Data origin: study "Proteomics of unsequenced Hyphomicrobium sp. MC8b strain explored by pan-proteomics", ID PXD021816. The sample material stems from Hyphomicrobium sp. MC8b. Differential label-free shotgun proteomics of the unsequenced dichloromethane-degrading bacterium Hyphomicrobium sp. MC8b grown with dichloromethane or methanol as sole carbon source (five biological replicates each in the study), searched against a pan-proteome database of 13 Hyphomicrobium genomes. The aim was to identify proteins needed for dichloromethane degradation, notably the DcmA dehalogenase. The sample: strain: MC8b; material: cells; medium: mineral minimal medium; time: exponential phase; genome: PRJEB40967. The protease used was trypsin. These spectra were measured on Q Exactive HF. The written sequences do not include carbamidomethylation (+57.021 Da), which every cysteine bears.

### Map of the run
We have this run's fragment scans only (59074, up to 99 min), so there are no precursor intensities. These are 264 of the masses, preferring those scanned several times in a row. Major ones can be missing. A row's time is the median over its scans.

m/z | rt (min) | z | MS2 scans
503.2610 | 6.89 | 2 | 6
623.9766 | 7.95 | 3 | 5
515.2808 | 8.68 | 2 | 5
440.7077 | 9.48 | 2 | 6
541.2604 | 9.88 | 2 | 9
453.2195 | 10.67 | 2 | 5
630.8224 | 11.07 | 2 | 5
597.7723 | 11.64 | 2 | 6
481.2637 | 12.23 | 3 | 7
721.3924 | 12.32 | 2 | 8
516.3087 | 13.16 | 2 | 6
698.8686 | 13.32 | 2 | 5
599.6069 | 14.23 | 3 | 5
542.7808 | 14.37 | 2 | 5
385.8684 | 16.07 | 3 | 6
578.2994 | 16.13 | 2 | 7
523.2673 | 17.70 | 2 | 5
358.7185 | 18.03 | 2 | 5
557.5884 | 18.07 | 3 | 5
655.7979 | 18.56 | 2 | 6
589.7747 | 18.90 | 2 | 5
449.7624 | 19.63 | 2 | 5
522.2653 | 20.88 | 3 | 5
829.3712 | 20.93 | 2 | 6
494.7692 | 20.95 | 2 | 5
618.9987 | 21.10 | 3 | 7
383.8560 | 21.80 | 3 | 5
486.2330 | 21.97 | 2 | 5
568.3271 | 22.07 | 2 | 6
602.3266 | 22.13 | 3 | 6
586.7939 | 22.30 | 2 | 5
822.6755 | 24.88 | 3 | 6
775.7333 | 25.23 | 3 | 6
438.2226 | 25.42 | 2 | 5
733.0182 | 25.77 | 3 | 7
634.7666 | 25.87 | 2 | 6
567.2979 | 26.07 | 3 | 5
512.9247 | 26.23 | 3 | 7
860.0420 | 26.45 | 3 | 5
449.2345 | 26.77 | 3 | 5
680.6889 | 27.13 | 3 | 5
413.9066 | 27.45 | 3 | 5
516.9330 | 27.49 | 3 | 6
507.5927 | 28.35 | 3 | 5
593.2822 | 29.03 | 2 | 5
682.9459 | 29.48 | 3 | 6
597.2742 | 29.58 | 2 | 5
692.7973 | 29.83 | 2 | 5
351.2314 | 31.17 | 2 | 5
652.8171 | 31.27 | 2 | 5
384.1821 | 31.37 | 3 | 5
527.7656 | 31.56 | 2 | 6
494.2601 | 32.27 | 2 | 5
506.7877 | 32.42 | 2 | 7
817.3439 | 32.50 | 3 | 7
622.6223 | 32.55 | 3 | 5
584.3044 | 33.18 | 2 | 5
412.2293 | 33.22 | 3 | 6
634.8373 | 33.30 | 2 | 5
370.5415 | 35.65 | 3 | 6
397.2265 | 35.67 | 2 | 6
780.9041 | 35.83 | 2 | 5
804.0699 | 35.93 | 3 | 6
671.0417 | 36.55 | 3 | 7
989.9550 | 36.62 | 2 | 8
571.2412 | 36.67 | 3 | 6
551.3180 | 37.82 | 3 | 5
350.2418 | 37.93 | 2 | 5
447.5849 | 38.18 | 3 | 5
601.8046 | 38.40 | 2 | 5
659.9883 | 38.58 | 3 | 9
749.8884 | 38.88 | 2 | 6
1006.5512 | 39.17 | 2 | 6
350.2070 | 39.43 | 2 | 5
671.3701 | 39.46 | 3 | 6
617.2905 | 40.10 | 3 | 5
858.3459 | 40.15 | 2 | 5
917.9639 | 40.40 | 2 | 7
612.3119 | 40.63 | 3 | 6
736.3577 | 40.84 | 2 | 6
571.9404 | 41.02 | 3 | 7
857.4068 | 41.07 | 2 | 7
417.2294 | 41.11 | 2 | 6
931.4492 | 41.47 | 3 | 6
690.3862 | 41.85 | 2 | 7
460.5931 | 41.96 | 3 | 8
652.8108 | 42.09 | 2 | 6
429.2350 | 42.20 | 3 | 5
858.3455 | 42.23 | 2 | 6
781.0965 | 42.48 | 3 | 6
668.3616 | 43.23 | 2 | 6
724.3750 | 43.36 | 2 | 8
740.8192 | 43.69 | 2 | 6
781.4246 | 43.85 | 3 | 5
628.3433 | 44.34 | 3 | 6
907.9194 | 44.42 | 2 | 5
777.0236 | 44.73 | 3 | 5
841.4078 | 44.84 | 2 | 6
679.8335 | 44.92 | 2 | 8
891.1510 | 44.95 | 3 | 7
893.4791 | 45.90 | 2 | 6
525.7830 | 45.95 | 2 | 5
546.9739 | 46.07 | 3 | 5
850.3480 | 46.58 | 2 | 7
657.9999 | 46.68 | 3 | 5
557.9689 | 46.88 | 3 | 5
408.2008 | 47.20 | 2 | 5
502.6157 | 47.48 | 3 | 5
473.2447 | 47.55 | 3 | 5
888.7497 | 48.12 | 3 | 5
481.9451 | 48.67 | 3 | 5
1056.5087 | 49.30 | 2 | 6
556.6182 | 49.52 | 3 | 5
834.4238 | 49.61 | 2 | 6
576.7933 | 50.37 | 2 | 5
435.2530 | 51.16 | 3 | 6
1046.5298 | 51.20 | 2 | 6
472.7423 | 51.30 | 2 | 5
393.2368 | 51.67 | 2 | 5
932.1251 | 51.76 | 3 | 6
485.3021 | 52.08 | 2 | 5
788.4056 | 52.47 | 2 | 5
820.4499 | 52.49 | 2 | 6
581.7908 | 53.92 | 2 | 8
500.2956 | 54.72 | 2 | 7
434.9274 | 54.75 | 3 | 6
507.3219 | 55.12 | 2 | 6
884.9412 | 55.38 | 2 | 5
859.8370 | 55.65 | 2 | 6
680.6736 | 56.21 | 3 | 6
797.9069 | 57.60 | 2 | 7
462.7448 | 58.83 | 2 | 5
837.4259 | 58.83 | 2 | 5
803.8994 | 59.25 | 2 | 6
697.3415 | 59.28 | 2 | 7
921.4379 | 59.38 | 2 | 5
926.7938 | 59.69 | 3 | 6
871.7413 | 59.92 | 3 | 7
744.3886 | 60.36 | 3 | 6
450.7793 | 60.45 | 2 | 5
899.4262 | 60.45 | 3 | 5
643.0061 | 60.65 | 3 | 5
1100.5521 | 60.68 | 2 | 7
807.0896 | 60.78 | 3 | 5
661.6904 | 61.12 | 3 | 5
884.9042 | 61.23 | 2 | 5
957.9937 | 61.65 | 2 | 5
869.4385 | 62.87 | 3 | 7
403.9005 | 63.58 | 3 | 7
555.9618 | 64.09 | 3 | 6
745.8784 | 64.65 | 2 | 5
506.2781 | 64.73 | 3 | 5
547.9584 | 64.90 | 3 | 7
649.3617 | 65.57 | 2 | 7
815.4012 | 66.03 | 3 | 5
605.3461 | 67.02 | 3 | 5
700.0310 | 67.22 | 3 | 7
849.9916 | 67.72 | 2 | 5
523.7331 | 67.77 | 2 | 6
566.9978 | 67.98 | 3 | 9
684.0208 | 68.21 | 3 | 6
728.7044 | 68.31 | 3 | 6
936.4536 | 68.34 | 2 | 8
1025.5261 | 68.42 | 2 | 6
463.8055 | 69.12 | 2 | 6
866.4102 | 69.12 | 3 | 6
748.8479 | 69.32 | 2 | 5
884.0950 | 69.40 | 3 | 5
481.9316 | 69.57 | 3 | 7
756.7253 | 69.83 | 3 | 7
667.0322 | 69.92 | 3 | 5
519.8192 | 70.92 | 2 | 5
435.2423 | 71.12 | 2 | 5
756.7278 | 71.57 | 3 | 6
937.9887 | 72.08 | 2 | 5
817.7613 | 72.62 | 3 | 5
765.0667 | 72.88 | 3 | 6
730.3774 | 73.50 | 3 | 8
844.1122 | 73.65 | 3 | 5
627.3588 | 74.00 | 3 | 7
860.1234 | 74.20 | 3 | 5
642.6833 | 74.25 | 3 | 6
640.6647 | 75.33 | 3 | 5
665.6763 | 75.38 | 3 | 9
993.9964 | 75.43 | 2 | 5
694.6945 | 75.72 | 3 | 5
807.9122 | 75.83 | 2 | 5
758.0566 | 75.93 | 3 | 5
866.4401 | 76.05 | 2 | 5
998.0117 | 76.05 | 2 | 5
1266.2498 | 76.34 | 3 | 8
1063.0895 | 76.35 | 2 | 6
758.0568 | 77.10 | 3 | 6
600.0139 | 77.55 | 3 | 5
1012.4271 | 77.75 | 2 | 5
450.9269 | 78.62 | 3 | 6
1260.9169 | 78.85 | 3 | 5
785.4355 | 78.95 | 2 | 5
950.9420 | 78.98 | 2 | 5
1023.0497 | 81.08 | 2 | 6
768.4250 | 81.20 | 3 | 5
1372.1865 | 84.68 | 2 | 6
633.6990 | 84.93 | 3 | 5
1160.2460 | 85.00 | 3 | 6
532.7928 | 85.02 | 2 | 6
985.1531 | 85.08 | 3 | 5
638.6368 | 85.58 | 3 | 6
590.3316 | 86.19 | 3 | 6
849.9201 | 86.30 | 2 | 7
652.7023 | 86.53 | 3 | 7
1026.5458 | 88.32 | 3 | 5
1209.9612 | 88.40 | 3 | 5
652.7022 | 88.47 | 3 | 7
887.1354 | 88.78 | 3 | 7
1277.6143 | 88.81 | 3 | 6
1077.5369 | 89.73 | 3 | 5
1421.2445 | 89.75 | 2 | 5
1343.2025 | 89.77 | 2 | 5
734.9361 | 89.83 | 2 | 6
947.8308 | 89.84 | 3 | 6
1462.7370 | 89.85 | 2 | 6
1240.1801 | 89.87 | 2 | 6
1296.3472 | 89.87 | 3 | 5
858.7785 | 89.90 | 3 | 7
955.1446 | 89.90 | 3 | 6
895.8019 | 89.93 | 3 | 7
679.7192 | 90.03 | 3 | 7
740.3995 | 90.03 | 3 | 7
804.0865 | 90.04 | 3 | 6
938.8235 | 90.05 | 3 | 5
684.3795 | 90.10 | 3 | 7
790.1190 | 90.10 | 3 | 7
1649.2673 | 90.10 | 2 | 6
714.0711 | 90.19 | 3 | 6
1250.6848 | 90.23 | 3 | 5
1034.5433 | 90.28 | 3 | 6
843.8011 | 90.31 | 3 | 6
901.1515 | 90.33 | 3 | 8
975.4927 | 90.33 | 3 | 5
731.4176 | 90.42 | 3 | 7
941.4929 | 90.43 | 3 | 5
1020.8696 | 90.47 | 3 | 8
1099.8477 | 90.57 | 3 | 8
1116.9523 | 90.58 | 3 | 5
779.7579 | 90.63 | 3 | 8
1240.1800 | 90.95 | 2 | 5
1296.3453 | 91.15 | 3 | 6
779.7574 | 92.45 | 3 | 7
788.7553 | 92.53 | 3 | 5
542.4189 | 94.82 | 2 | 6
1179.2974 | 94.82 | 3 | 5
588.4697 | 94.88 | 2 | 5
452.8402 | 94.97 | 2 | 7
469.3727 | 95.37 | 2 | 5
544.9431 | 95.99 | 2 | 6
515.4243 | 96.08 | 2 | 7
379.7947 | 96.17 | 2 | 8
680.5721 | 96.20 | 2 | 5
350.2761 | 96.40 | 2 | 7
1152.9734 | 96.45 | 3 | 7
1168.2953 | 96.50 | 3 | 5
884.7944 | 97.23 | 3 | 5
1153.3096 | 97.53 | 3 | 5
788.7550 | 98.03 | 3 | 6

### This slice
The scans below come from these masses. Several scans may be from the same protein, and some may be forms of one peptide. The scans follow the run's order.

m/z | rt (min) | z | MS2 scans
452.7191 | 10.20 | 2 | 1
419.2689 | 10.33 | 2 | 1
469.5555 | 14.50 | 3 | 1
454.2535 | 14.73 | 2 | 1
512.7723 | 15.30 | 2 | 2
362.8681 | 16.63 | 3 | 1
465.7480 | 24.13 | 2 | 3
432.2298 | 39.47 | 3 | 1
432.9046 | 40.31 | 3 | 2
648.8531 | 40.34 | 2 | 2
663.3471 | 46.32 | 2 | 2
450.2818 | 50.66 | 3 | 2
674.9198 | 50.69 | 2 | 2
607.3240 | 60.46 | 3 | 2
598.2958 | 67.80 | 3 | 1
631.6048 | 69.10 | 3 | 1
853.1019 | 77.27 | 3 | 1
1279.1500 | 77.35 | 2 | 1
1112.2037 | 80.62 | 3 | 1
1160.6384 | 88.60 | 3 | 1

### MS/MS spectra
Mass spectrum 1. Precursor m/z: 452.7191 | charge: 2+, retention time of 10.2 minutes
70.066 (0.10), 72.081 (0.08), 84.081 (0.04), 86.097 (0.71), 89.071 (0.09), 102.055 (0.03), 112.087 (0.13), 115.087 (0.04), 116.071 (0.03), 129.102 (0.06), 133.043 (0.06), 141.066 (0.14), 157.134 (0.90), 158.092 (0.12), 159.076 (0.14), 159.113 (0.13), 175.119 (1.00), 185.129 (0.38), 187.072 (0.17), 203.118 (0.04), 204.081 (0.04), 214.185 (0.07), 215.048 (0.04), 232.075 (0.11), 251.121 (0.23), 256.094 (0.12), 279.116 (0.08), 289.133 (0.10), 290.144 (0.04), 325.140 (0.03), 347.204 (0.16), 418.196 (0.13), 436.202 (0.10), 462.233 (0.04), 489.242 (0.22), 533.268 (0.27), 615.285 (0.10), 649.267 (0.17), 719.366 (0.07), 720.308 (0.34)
Leading candidate: ALACAQDR
Assignment confidence: almost certain, 98%
From: N5-carboxyaminoimidazole ribonucleotide synthase (purK, A0A1I7MV98, Hyphomicrobium facile)
Assigned peaks: immonium L/I 86.097, immonium R-NH3 112.087, immonium C(cam) 133.043, a(2)+ 157.134, y(1)-NH3+ 158.092, y(1)+ 175.119, b(2)+ 185.129, int(AC-CO) 204.081, int(AC) 232.075, y(2)+ 290.144, y(5)++ 325.140, y(4)+ 489.242, b(6)+ 615.285, y(5)+ 649.267, y(6)+ 720.308
Another precursor seems to contribute: GESVADTAR, charge 2, m/z 453.22; its peaks: b(2)+ 187.072, y(3)+ 347.204, y(4)+ 462.233, y(5)+ 533.268, y(7)+ 719.366

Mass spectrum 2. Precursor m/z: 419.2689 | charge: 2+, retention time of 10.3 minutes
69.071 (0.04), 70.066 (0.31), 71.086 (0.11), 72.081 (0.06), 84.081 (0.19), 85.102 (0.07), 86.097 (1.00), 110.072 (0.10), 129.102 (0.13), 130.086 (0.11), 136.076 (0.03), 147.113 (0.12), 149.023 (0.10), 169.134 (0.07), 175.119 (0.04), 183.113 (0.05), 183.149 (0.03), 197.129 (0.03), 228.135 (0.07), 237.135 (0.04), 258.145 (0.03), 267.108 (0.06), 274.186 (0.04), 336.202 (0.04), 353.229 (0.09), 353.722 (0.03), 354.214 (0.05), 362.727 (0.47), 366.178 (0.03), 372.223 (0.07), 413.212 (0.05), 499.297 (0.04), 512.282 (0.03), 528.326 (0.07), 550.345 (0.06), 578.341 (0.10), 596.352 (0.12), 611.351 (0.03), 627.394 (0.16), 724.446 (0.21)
Leading candidate: IPVRPGAK
Assignment confidence: highly likely, 95%
From: N5-carboxyaminoimidazole ribonucleotide synthase (purK, A0A1I7MV98, Hyphomicrobium facile)
Assigned peaks: immonium P 70.066, immonium V 72.081, immonium K-NH3 84.081, immonium L/I 86.097, y(1)-H2O+ 129.102, y(1)-NH3+ 130.086, y(1)+ 147.113, int(PV-CO) 169.134, a(2)+ 183.149, int(PV) 197.129, y(3)-NH3+ 258.145, int(PVR) 353.229, y(7)-NH3++ 354.214, y(7)++ 362.727, y(4)+ 372.223, y(5)+ 528.326, int(PVRPGA) 578.341, y(6)+ 627.394, y(7)+ 724.446

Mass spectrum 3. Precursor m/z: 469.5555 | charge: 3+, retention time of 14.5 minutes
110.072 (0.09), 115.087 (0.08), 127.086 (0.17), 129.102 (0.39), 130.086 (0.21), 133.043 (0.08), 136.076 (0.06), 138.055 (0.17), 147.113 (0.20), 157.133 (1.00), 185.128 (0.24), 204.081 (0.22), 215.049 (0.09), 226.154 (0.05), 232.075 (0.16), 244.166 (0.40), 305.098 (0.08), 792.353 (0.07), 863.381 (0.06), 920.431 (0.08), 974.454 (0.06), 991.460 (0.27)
Leading candidate: ALACAQDRMNEK
Assignment confidence: highly likely, 90%
From: N5-carboxyaminoimidazole ribonucleotide synthase (purK, A0A1I7MV98, Hyphomicrobium facile)
Assigned peaks: y(1)-H2O+ 129.102, y(1)-NH3+ 130.086, immonium C(cam) 133.043, y(1)+ 147.113, a(2)+ 157.133, b(2)+ 185.128, int(AC-CO) 204.081, int(AC) 232.075, y(7)+ 920.431, y(8)+ 991.460

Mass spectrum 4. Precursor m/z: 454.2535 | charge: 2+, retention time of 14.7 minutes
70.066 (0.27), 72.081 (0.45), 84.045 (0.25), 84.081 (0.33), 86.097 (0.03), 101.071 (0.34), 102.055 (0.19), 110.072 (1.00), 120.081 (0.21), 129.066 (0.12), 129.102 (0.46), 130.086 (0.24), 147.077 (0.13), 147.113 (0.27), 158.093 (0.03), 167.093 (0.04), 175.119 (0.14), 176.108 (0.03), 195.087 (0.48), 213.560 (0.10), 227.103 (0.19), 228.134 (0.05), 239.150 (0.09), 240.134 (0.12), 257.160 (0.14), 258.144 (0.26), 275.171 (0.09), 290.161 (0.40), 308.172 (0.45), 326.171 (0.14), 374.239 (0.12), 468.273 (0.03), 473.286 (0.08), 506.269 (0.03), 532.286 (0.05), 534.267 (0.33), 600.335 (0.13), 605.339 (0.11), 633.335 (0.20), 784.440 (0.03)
Leading candidate: HGLPEVQK
Assignment confidence: almost certain, 99%
From: Protein-disulfide isomerase (SAMN04488557_2429, A0A1I7NJI7, Hyphomicrobium facile)
Assigned peaks: immonium P 70.066, immonium V 72.081, immonium E-H2O 84.045, immonium K-NH3 84.081, immonium L/I 86.097, immonium Q 101.071, immonium E 102.055, immonium H 110.072, y(1)-H2O+ 129.102, y(1)-NH3+ 130.086, y(1)+ 147.113, a(2)+ 167.093, b(2)+ 195.087, int(PE) 227.103, int(VQ) 228.134, y(2)-H2O+ 257.160, y(2)-NH3+ 258.144, y(2)+ 275.171, b(3)-H2O+ 290.161, b(3)+ 308.172, int(PEV) 326.171, y(3)+ 374.239, a(5)+ 506.269, b(5)+ 534.267, y(5)+ 600.335, a(6)+ 605.339, b(6)+ 633.335

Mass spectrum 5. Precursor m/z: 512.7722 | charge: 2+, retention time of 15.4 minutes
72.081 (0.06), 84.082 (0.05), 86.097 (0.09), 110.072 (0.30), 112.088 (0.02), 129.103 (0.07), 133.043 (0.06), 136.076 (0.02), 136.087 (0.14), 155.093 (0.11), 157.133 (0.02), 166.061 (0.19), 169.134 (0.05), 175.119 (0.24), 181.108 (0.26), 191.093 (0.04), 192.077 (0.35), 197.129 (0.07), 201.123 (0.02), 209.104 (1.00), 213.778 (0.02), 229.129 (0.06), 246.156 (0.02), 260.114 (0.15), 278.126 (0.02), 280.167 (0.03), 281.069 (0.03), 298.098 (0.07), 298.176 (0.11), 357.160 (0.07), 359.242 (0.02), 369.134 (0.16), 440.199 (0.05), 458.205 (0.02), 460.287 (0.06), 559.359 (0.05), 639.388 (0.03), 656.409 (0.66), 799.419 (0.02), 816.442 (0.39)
Leading candidate: not identified

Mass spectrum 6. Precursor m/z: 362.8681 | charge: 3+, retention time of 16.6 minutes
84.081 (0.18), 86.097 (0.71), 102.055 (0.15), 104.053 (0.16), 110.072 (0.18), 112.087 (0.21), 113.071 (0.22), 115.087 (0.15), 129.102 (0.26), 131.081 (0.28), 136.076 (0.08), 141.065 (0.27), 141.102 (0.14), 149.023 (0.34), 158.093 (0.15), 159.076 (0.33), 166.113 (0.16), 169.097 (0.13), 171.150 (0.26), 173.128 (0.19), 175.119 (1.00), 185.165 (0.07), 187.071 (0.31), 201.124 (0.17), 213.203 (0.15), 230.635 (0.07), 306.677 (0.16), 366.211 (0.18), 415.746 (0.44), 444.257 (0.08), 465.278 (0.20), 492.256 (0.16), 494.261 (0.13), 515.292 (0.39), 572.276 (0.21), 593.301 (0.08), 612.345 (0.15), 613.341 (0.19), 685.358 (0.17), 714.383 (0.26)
Leading candidate: VADVLEERR
Assignment confidence: more likely than not, 75%
Lower-ranked matches: VEDLVAERR (less likely, 20%)
More than one peptide fits the precursor and some of the fragments.
From: ATP synthase subunit b (atpF, A0A1I7NQL5, Hyphomicrobium facile), if the peptide is right
Assigned peaks for the leading candidate: immonium L/I 86.097, immonium E 102.055, immonium R-NH3 112.087, y(1)-NH3+ 158.093, y(2)++ 166.113, y(1)+ 175.119, y(3)++ 230.635, y(8)++ 494.261, y(4)-NH3+ 572.276, y(5)-NH3+ 685.358

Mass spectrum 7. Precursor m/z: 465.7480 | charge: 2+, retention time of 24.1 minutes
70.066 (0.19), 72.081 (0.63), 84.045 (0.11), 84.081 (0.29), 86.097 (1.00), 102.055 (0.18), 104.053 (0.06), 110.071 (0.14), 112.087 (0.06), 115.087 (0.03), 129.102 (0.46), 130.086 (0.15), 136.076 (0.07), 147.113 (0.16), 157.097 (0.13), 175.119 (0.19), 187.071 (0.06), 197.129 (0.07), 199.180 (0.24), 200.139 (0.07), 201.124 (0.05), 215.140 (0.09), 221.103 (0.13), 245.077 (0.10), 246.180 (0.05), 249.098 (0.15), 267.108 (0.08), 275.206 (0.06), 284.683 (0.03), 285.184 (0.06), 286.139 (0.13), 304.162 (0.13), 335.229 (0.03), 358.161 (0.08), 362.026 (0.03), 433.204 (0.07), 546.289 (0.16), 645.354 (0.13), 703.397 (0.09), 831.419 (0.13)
Leading candidate: VADVLEER
Assignment confidence: almost certain, 99%
From: ATP synthase subunit b (atpF, A0A1I7NQL5, Hyphomicrobium facile)
Assigned peaks: immonium V 72.081, immonium E-H2O 84.045, immonium L/I 86.097, immonium E 102.055, immonium R-NH3 112.087, y(1)+ 175.119, int(AD) 187.071, b(3)+ 286.139, y(2)+ 304.162, y(3)+ 433.204, y(4)+ 546.289, y(5)+ 645.354, y(7)+ 831.419

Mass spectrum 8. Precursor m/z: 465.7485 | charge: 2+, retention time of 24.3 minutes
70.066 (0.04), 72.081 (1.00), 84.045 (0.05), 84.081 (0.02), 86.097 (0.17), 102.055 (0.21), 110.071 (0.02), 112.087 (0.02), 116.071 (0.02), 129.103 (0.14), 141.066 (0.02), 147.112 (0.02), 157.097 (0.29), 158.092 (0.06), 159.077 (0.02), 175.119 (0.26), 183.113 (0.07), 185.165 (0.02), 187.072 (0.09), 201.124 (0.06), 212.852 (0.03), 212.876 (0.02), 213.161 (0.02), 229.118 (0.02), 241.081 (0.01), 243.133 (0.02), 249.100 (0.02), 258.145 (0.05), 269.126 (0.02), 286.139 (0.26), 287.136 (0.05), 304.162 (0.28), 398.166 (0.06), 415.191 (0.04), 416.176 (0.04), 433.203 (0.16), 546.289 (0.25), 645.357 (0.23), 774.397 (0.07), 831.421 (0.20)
The same precursor as scan 7 and at about the same time. Shared peaks include that scan's b(3)+, y(1)+, y(2)+, y(3)+, y(4)+, y(5)+ and y(7)+.
Leading candidate: VADVLEER
Assignment confidence: almost certain, 99%
From: ATP synthase subunit b (atpF, A0A1I7NQL5, Hyphomicrobium facile)
Assigned peaks: immonium V 72.081, immonium E-H2O 84.045, immonium L/I 86.097, immonium E 102.055, immonium R-NH3 112.087, y(1)-NH3+ 158.092, int(AD-CO) 159.077, y(1)+ 175.119, int(VL-CO) 185.165, int(AD) 187.072, int(VL) 213.161, int(LE) 243.133, a(3)+ 258.145, b(3)+ 286.139, y(2)-NH3+ 287.136, y(2)+ 304.162, y(3)-H2O+ 415.191, y(3)-NH3+ 416.176, y(3)+ 433.203, y(4)+ 546.289, y(5)+ 645.357, y(7)+ 831.421

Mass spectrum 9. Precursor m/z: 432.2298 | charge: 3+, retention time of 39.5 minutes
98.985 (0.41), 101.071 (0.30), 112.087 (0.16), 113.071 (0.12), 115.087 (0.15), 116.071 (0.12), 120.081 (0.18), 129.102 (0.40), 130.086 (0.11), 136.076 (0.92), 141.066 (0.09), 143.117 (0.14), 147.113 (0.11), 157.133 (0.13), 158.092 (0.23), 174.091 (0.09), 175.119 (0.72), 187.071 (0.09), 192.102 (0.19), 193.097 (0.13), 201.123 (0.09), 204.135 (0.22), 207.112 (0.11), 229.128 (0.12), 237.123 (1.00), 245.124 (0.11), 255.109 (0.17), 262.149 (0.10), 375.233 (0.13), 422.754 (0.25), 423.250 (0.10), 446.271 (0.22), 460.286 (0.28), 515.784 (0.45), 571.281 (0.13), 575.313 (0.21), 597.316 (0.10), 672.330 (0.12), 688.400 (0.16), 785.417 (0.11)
Leading candidate: TYADRLDTLAR
Assignment confidence: almost certain, 99%
From: Biotin synthase (bioB, A0A1I7NS66, Hyphomicrobium facile)
Assigned peaks: immonium R-NH3 112.087, immonium Y 136.076, y(1)-NH3+ 158.092, y(1)+ 175.119, int(AD) 187.071, y(2)-NH3+ 229.128, a(2)+ 237.123, y(7)++ 422.754, y(4)+ 460.286, y(9)++ 515.784, y(5)+ 575.313, y(10)++ 597.316, y(6)+ 688.400

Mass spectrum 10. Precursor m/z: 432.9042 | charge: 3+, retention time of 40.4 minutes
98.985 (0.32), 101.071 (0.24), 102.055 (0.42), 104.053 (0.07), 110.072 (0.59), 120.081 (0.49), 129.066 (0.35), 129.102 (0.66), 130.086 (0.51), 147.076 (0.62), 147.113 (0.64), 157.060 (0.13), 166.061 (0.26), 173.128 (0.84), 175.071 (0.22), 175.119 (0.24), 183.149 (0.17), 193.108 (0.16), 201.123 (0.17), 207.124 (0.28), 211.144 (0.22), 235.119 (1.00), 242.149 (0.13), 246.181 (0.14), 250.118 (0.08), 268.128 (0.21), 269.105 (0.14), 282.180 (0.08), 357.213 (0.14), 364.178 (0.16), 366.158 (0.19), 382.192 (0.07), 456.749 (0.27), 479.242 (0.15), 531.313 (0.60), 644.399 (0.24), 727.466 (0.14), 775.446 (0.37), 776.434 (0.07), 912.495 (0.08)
Leading candidate: SSLPHMLPSTVK
Assignment confidence: almost certain, 99%
Assigned peaks: immonium M 104.053, immonium H 110.072, y(1)-H2O+ 129.102, y(1)-NH3+ 130.086, a(2)+ 147.076, y(1)+ 147.113, b(2)-H2O+ 157.060, b(2)+ 175.071, y(2)+ 246.181, int(PHM) 366.158, int(HML) 382.192, y(8)++ 456.749, int(LPHM) 479.242, y(5)+ 531.313, y(6)+ 644.399, y(8)+ 912.495

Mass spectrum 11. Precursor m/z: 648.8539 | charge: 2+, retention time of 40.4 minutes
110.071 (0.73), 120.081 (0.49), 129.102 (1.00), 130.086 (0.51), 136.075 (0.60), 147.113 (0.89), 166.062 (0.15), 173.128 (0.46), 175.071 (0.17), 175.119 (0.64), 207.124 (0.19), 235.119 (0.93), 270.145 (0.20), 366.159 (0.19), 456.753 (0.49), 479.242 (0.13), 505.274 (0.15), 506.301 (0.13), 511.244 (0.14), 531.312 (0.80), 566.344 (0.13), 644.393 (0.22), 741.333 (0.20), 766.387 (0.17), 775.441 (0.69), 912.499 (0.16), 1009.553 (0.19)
Same neutral mass as scan 10, in a different charge state and at about the same time. The peaks in common include that scan's b(2)+, y(1)+, y(5)+, y(6)+, y(8)+ and y(8)++.
Leading candidate: SSLPHMLPSTVK
Assignment confidence: almost certain, 99%
Assigned peaks: immonium H 110.071, y(1)-H2O+ 129.102, y(1)-NH3+ 130.086, y(1)+ 147.113, b(2)+ 175.071, int(PH-CO) 207.124, int(PH) 235.119, b(3)-H2O+ 270.145, int(PHM) 366.159, y(8)++ 456.753, int(LPHM) 479.242, y(9)++ 505.274, y(5)+ 531.312, y(6)+ 644.393, b(7)+ 766.387, y(7)+ 775.441, y(8)+ 912.499, y(9)+ 1009.553

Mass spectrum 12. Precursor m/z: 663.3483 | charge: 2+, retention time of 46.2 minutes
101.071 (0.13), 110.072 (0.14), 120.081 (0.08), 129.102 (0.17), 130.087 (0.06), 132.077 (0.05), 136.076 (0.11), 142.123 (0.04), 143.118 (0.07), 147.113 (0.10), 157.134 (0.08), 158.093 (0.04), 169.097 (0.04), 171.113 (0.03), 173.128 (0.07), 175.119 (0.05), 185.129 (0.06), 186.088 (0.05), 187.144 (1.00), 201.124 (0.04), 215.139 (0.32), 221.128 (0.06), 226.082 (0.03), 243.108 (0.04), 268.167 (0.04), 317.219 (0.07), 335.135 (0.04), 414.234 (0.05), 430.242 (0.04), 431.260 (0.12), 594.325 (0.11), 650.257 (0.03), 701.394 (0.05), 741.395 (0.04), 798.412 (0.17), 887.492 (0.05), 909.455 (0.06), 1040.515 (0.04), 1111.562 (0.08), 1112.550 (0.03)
Leading candidate: TLANQGFYNGIK
Assignment confidence: almost certain, 99%
From: Peptidyl-prolyl cis-trans isomerase (SAMN04488557_1140, A0A1I7N2S1, Hyphomicrobium facile)
Assigned peaks: immonium Q 101.071, immonium F 120.081, y(1)-H2O+ 129.102, y(1)-NH3+ 130.087, immonium Y 136.076, int(GI-CO) 143.118, y(1)+ 147.113, int(LA-CO) 157.134, int(AN-CO) 158.093, int(GI) 171.113, int(LA) 185.129, int(AN) 186.088, a(2)+ 187.144, b(2)+ 215.139, int(NQ) 243.108, b(3)-H2O+ 268.167, y(3)+ 317.219, int(YNG) 335.135, y(4)-NH3+ 414.234, y(4)+ 431.260, y(5)+ 594.325, y(6)+ 741.395, y(7)+ 798.412, y(8)-NH3+ 909.455, y(9)+ 1040.515, y(10)+ 1111.562

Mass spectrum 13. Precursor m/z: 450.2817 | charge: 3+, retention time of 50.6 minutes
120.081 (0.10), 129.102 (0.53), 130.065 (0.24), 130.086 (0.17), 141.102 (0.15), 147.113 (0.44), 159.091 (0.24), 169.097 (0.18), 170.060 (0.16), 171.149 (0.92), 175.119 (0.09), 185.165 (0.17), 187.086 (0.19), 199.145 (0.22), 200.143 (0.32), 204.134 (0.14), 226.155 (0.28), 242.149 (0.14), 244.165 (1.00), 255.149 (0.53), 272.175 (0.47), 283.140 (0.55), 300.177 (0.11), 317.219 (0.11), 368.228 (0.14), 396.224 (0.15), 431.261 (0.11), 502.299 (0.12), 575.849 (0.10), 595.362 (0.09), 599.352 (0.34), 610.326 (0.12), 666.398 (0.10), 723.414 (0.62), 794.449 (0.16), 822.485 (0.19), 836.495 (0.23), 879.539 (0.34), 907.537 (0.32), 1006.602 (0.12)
Leading candidate: VVIQLRPDLAPK
Assignment confidence: highly likely, 90%
From: Peptidyl-prolyl cis-trans isomerase (SAMN04488557_1140, A0A1I7N2S1, Hyphomicrobium facile)
Assigned peaks: y(1)-H2O+ 129.102, y(1)-NH3+ 130.086, y(1)+ 147.113, a(2)+ 171.149, b(2)+ 199.145, y(2)-H2O+ 226.155, y(2)+ 244.165, y(10)++ 575.849

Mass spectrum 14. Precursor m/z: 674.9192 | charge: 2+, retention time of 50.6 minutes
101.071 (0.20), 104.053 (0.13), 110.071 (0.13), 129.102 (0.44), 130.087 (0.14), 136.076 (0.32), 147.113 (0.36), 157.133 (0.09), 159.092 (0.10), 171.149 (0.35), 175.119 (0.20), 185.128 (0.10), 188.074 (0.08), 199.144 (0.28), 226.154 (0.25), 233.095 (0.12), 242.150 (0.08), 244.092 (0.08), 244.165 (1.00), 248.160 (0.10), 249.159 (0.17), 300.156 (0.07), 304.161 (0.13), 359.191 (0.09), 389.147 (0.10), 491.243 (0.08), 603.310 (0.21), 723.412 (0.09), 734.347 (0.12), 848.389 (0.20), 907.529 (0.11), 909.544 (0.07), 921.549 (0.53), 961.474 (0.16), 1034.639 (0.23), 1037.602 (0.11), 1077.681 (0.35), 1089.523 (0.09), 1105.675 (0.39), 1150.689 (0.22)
The same neutral mass as scan 13, at another charge and at about the same time. The peaks in common include scan 13's b(2)+, y(1)+ and y(2)+.
Leading candidate: VVIQLRPDLAPK
Assignment confidence: almost certain, 99%
From: Peptidyl-prolyl cis-trans isomerase (SAMN04488557_1140, A0A1I7N2S1, Hyphomicrobium facile)
Assigned peaks: immonium Q 101.071, y(1)-H2O+ 129.102, y(1)-NH3+ 130.087, y(1)+ 147.113, int(LA-CO) 157.133, a(2)+ 171.149, int(LA) 185.128, b(2)+ 199.144, y(2)-H2O+ 226.154, int(IQ) 242.150, y(2)+ 244.165, int(DLA) 300.156, y(8)+ 909.544, b(8)+ 921.549, b(9)+ 1034.639, y(9)+ 1037.602, a(10)+ 1077.681, b(10)+ 1105.675, y(10)+ 1150.689

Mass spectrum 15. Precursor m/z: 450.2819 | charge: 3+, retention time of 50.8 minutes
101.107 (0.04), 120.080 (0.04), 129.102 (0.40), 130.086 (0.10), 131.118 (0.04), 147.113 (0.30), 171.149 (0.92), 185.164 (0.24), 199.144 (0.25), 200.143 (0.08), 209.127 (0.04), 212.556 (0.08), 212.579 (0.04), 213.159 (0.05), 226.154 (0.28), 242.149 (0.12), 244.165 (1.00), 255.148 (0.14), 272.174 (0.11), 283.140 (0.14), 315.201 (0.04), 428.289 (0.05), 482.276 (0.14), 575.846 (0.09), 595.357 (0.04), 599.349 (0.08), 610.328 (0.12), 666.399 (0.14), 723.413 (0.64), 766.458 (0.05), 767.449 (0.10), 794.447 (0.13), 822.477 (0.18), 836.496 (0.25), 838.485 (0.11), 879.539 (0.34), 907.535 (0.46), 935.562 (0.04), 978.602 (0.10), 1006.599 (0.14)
Same neutral mass as scan 14, at another charge and at about the same time. Shared peaks include scan 14's b(2)+, y(1)+ and y(2)+.
Leading candidate: VVIQLRPDLAPK
Assignment confidence: highly likely, 90%
From: Peptidyl-prolyl cis-trans isomerase (SAMN04488557_1140, A0A1I7N2S1, Hyphomicrobium facile)
Assigned peaks: immonium K 101.107, y(1)-H2O+ 129.102, y(1)-NH3+ 130.086, y(1)+ 147.113, a(2)+ 171.149, b(2)+ 199.144, y(2)-H2O+ 226.154, y(2)+ 244.165, y(3)+ 315.201, y(4)+ 428.289, y(10)++ 575.846

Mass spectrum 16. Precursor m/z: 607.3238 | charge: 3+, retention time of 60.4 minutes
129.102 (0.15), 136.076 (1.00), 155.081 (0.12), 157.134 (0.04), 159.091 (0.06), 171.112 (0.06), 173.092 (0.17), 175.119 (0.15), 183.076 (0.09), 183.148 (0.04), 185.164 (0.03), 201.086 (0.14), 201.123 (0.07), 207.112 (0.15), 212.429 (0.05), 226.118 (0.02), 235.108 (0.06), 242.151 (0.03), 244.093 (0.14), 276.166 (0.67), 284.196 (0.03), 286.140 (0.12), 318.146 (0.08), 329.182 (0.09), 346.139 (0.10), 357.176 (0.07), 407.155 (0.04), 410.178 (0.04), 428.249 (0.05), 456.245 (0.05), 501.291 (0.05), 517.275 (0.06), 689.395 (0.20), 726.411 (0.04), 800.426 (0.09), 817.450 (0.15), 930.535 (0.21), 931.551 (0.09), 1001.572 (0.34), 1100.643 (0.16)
Leading candidate: EAYAGDIVALQGLKDTR
Assignment confidence: almost certain, 99%
Assigned peaks: immonium Y 136.076, int(VA) 171.112, a(2)+ 173.092, y(1)+ 175.119, b(2)-H2O+ 183.076, b(2)+ 201.086, int(AY-CO) 207.112, int(AY) 235.108, int(LQ) 242.151, int(AGD) 244.093, y(2)+ 276.166, int(IVA) 284.196, int(GDI) 286.140, b(3)-H2O+ 346.139, int(AGDI) 357.176, int(YAGD) 407.155, y(9)++ 501.291, y(6)+ 689.395, y(7)-NH3+ 800.426, y(7)+ 817.450, y(8)+ 930.535, y(9)+ 1001.572, y(10)+ 1100.643

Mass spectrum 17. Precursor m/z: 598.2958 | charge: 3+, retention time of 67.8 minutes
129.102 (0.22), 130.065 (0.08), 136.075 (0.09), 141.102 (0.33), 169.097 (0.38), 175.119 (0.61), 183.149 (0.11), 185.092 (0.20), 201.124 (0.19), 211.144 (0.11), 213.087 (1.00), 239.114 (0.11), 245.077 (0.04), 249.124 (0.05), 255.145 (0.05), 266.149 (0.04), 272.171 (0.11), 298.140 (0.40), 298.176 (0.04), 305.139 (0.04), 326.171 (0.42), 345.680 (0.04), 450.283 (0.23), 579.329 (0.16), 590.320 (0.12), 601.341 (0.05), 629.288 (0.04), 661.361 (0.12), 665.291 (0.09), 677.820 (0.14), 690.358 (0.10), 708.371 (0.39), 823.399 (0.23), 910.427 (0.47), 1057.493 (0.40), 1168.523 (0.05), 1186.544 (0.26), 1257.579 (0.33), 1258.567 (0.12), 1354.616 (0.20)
Leading candidate: LPDLPAEFSN(+0.98)EEFKR
Assignment confidence: almost certain, 99%
From: Peptidyl-prolyl cis-trans isomerase (SAMN04488557_1140, A0A1I7N2S1, Hyphomicrobium facile)
Assigned peaks: int(PA-CO) 141.102, int(PA) 169.097, y(1)+ 175.119, a(2)+ 183.149, int(PD-CO) 185.092, b(2)+ 211.144, int(PD) 213.087, int(N(+0.98)E) 245.077, int(PAE) 298.140, a(3)+ 298.176, b(3)+ 326.171, y(5)-H2O++ 345.680, y(3)+ 450.283, y(4)+ 579.329, y(10)++ 629.288, y(11)++ 677.820, y(5)-H2O+ 690.358, y(5)+ 708.371, y(6)+ 823.399, y(7)+ 910.427, y(8)+ 1057.493, y(9)-H2O+ 1168.523, y(9)+ 1186.544, y(10)+ 1257.579, y(11)+ 1354.616

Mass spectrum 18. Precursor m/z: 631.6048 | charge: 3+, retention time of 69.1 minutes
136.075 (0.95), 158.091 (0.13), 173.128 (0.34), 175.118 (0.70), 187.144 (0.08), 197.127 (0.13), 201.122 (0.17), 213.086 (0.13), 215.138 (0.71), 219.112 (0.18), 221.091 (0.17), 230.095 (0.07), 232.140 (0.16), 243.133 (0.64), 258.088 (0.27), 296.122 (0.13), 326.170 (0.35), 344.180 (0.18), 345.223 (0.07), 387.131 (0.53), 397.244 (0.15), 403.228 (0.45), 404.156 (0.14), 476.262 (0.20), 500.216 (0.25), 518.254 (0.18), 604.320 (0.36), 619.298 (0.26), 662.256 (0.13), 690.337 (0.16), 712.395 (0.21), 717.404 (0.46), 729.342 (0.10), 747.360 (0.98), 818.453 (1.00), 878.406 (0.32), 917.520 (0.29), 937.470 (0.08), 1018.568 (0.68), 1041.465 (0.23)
Leading candidate: YGMPCEIYMGATDVER at M+1
Assignment confidence: almost certain, 99%
Assigned peaks: immonium Y 136.075, y(1)-NH3+ 158.091, y(1)+ 175.118, b(2)+ 221.091, int(PCE) 387.131, y(3)+ 403.228, int(PCEI) 500.216, y(4)+ 518.254, y(5)+ 619.298, y(6)+ 690.337, y(7)-H2O+ 729.342, y(7)+ 747.360, y(8)+ 878.406, y(9)+ 1041.465

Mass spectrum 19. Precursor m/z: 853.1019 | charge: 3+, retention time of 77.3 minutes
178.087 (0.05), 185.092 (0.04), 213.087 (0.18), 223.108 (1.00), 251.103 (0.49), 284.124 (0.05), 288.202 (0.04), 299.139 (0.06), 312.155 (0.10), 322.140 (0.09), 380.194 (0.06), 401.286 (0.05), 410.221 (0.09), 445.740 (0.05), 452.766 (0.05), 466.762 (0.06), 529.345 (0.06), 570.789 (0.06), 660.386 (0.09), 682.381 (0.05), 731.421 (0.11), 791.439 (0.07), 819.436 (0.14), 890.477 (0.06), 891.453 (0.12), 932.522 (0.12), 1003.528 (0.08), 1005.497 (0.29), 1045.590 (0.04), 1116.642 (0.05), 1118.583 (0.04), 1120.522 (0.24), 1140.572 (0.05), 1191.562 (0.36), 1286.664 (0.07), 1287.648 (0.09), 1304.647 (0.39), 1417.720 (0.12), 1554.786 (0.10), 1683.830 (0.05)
Leading candidate: SYAPDVKLEHILADNCAMQLIR
Assignment confidence: almost certain, 99%
Assigned peaks: int(PD-CO) 185.092, int(PD) 213.087, a(2)+ 223.108, b(2)+ 251.103, int(APD) 284.124, y(2)+ 288.202, int(PDV) 312.155, b(3)+ 322.140, int(LEH) 380.194, y(3)+ 401.286, y(4)+ 529.345, b(10)++ 570.789, y(5)+ 660.386, int(PDVKLE) 682.381, y(6)+ 731.421, y(7)+ 891.453, y(8)+ 1005.497, y(19)++ 1118.583, y(9)+ 1120.522, b(10)+ 1140.572, y(10)+ 1191.562, y(11)+ 1304.647, y(12)+ 1417.720, y(13)+ 1554.786, y(14)+ 1683.830

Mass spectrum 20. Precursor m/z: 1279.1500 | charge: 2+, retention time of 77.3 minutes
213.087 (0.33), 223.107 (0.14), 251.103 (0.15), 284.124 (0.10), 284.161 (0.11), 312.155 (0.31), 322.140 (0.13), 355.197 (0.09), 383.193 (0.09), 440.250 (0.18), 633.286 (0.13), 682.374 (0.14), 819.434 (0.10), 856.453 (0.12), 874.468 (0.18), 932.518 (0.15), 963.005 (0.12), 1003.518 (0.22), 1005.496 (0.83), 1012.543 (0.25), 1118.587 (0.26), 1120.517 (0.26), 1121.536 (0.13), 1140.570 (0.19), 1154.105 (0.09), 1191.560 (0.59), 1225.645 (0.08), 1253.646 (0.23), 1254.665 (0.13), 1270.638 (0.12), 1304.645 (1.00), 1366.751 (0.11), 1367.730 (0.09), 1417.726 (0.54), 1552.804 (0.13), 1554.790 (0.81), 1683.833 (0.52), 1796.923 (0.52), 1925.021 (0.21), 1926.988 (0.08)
The same neutral mass as scan 19, in a different charge state and at about the same time. Shared peaks include that scan's y(8)+, y(9)+, y(10)+, y(11)+, y(12)+, y(13)+, y(14)+ and y(19)++.
Leading candidate: SYAPDVKLEHILADNCAMQLIR
Assignment confidence: almost certain, 99%
Assigned peaks: int(PD) 213.087, a(2)+ 223.107, b(2)+ 251.103, int(APD) 284.124, int(PDV) 312.155, b(3)+ 322.140, int(APDV) 383.193, int(PDVK) 440.250, b(6)+ 633.286, int(PDVKLE) 682.374, b(8)-H2O+ 856.453, b(8)+ 874.468, y(16)++ 963.005, b(9)+ 1003.518, y(8)+ 1005.496, y(17)++ 1012.543, y(19)++ 1118.587, y(9)+ 1120.517, b(10)+ 1140.570, y(20)++ 1154.105, y(10)+ 1191.560, b(11)+ 1253.646, prec-NH3++ 1270.638, y(11)+ 1304.645, b(12)+ 1366.751, y(12)+ 1417.726, b(14)+ 1552.804, y(13)+ 1554.790, y(14)+ 1683.833, y(15)+ 1796.923, y(16)+ 1925.021

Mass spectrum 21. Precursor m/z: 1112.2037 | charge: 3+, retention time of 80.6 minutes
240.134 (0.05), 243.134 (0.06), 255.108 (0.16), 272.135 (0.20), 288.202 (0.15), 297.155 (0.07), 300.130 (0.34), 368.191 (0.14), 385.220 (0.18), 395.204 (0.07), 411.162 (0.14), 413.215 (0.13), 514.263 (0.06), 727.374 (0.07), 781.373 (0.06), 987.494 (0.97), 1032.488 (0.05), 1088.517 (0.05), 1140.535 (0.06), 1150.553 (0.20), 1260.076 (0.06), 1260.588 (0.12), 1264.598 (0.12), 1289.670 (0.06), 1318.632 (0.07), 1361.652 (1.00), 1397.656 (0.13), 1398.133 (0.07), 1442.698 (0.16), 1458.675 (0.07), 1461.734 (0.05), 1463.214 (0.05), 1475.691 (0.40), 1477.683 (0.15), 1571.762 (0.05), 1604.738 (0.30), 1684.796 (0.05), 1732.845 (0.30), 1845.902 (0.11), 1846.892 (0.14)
Leading candidate: unknown

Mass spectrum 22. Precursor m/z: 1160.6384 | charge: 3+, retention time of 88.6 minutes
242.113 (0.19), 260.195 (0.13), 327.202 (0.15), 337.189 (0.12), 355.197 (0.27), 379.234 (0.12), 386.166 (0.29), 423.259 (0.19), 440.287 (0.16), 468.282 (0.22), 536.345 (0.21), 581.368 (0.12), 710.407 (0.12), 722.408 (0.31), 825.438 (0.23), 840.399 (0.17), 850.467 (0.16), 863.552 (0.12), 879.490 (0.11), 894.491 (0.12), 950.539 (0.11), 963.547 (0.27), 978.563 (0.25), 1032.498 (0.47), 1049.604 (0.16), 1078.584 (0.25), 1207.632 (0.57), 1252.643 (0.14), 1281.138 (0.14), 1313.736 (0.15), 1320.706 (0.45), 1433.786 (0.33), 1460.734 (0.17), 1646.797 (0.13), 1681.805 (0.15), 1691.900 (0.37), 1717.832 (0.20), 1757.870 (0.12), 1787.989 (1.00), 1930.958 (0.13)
Leading candidate: NAGDVSATNGKPAPISLVPGSLLLEDIQGELYLK
Assignment confidence: highly likely, 90%
Assigned peaks: int(PGS) 242.113, y(2)+ 260.195, int(PGSL) 355.197, int(PAPI) 379.234, y(3)+ 423.259, int(PGSLL) 468.282, y(4)+ 536.345, int(PGSLLL) 581.368, y(6)+ 722.408, y(7)+ 850.467, y(16)++ 894.491, y(8)+ 963.547, y(9)+ 1078.584, y(10)+ 1207.632, y(11)+ 1320.706, y(12)+ 1433.786, y(16)+ 1787.989

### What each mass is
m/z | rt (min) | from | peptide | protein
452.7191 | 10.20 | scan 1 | ALACAQDR | purK
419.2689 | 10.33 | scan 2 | IPVRPGAK | purK
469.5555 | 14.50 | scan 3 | ALACAQDRMNEK | purK
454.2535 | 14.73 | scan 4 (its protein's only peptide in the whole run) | HGLPEVQK | Protein-disulfide isomerase (A0A1I7NJI7) (rests on one peptide)
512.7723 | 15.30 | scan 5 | unlabelled | -
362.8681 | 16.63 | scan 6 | VADVLEERR (uncertain) | atpF, if the peptide is right
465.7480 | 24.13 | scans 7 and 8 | VADVLEER | atpF
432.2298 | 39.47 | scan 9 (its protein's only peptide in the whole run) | TYADRLDTLAR | bioB (rests on one peptide)
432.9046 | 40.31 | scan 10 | SSLPHMLPSTVK | -
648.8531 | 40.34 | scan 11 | SSLPHMLPSTVK | -
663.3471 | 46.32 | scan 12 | TLANQGFYNGIK | Peptidyl-prolyl cis-trans isomerase (A0A1I7N2S1)
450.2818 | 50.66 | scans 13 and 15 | VVIQLRPDLAPK | Peptidyl-prolyl cis-trans isomerase (A0A1I7N2S1)
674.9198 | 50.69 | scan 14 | VVIQLRPDLAPK | Peptidyl-prolyl cis-trans isomerase (A0A1I7N2S1)
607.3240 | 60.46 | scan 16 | EAYAGDIVALQGLKDTR | -
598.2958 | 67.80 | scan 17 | LPDLPAEFSN(+0.98)EEFKR | Peptidyl-prolyl cis-trans isomerase (A0A1I7N2S1)
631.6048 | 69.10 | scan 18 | YGMPCEIYMGATDVER at M+1 | -
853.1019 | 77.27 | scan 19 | SYAPDVKLEHILADNCAMQLIR | -
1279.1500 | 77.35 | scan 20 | SYAPDVKLEHILADNCAMQLIR | -
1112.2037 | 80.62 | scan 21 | unlabelled | -
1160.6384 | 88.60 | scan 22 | NAGDVSATNGKPAPISLVPGSLLLEDIQGELYLK | -

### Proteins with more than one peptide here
- Scans 1, 2 and 3: 3 peptides of N5-carboxyaminoimidazole ribonucleotide synthase (purK, A0A1I7MV98, Hyphomicrobium facile). These scans cover residues 95-114 of its 369 residues.
- Scans 12, 13, 14, 15 and 17: 3 peptides of Peptidyl-prolyl cis-trans isomerase (SAMN04488557_1140, A0A1I7N2S1, Hyphomicrobium facile). These scans cover residues 39-50, 57-68 and 93-107 of its 179 residues.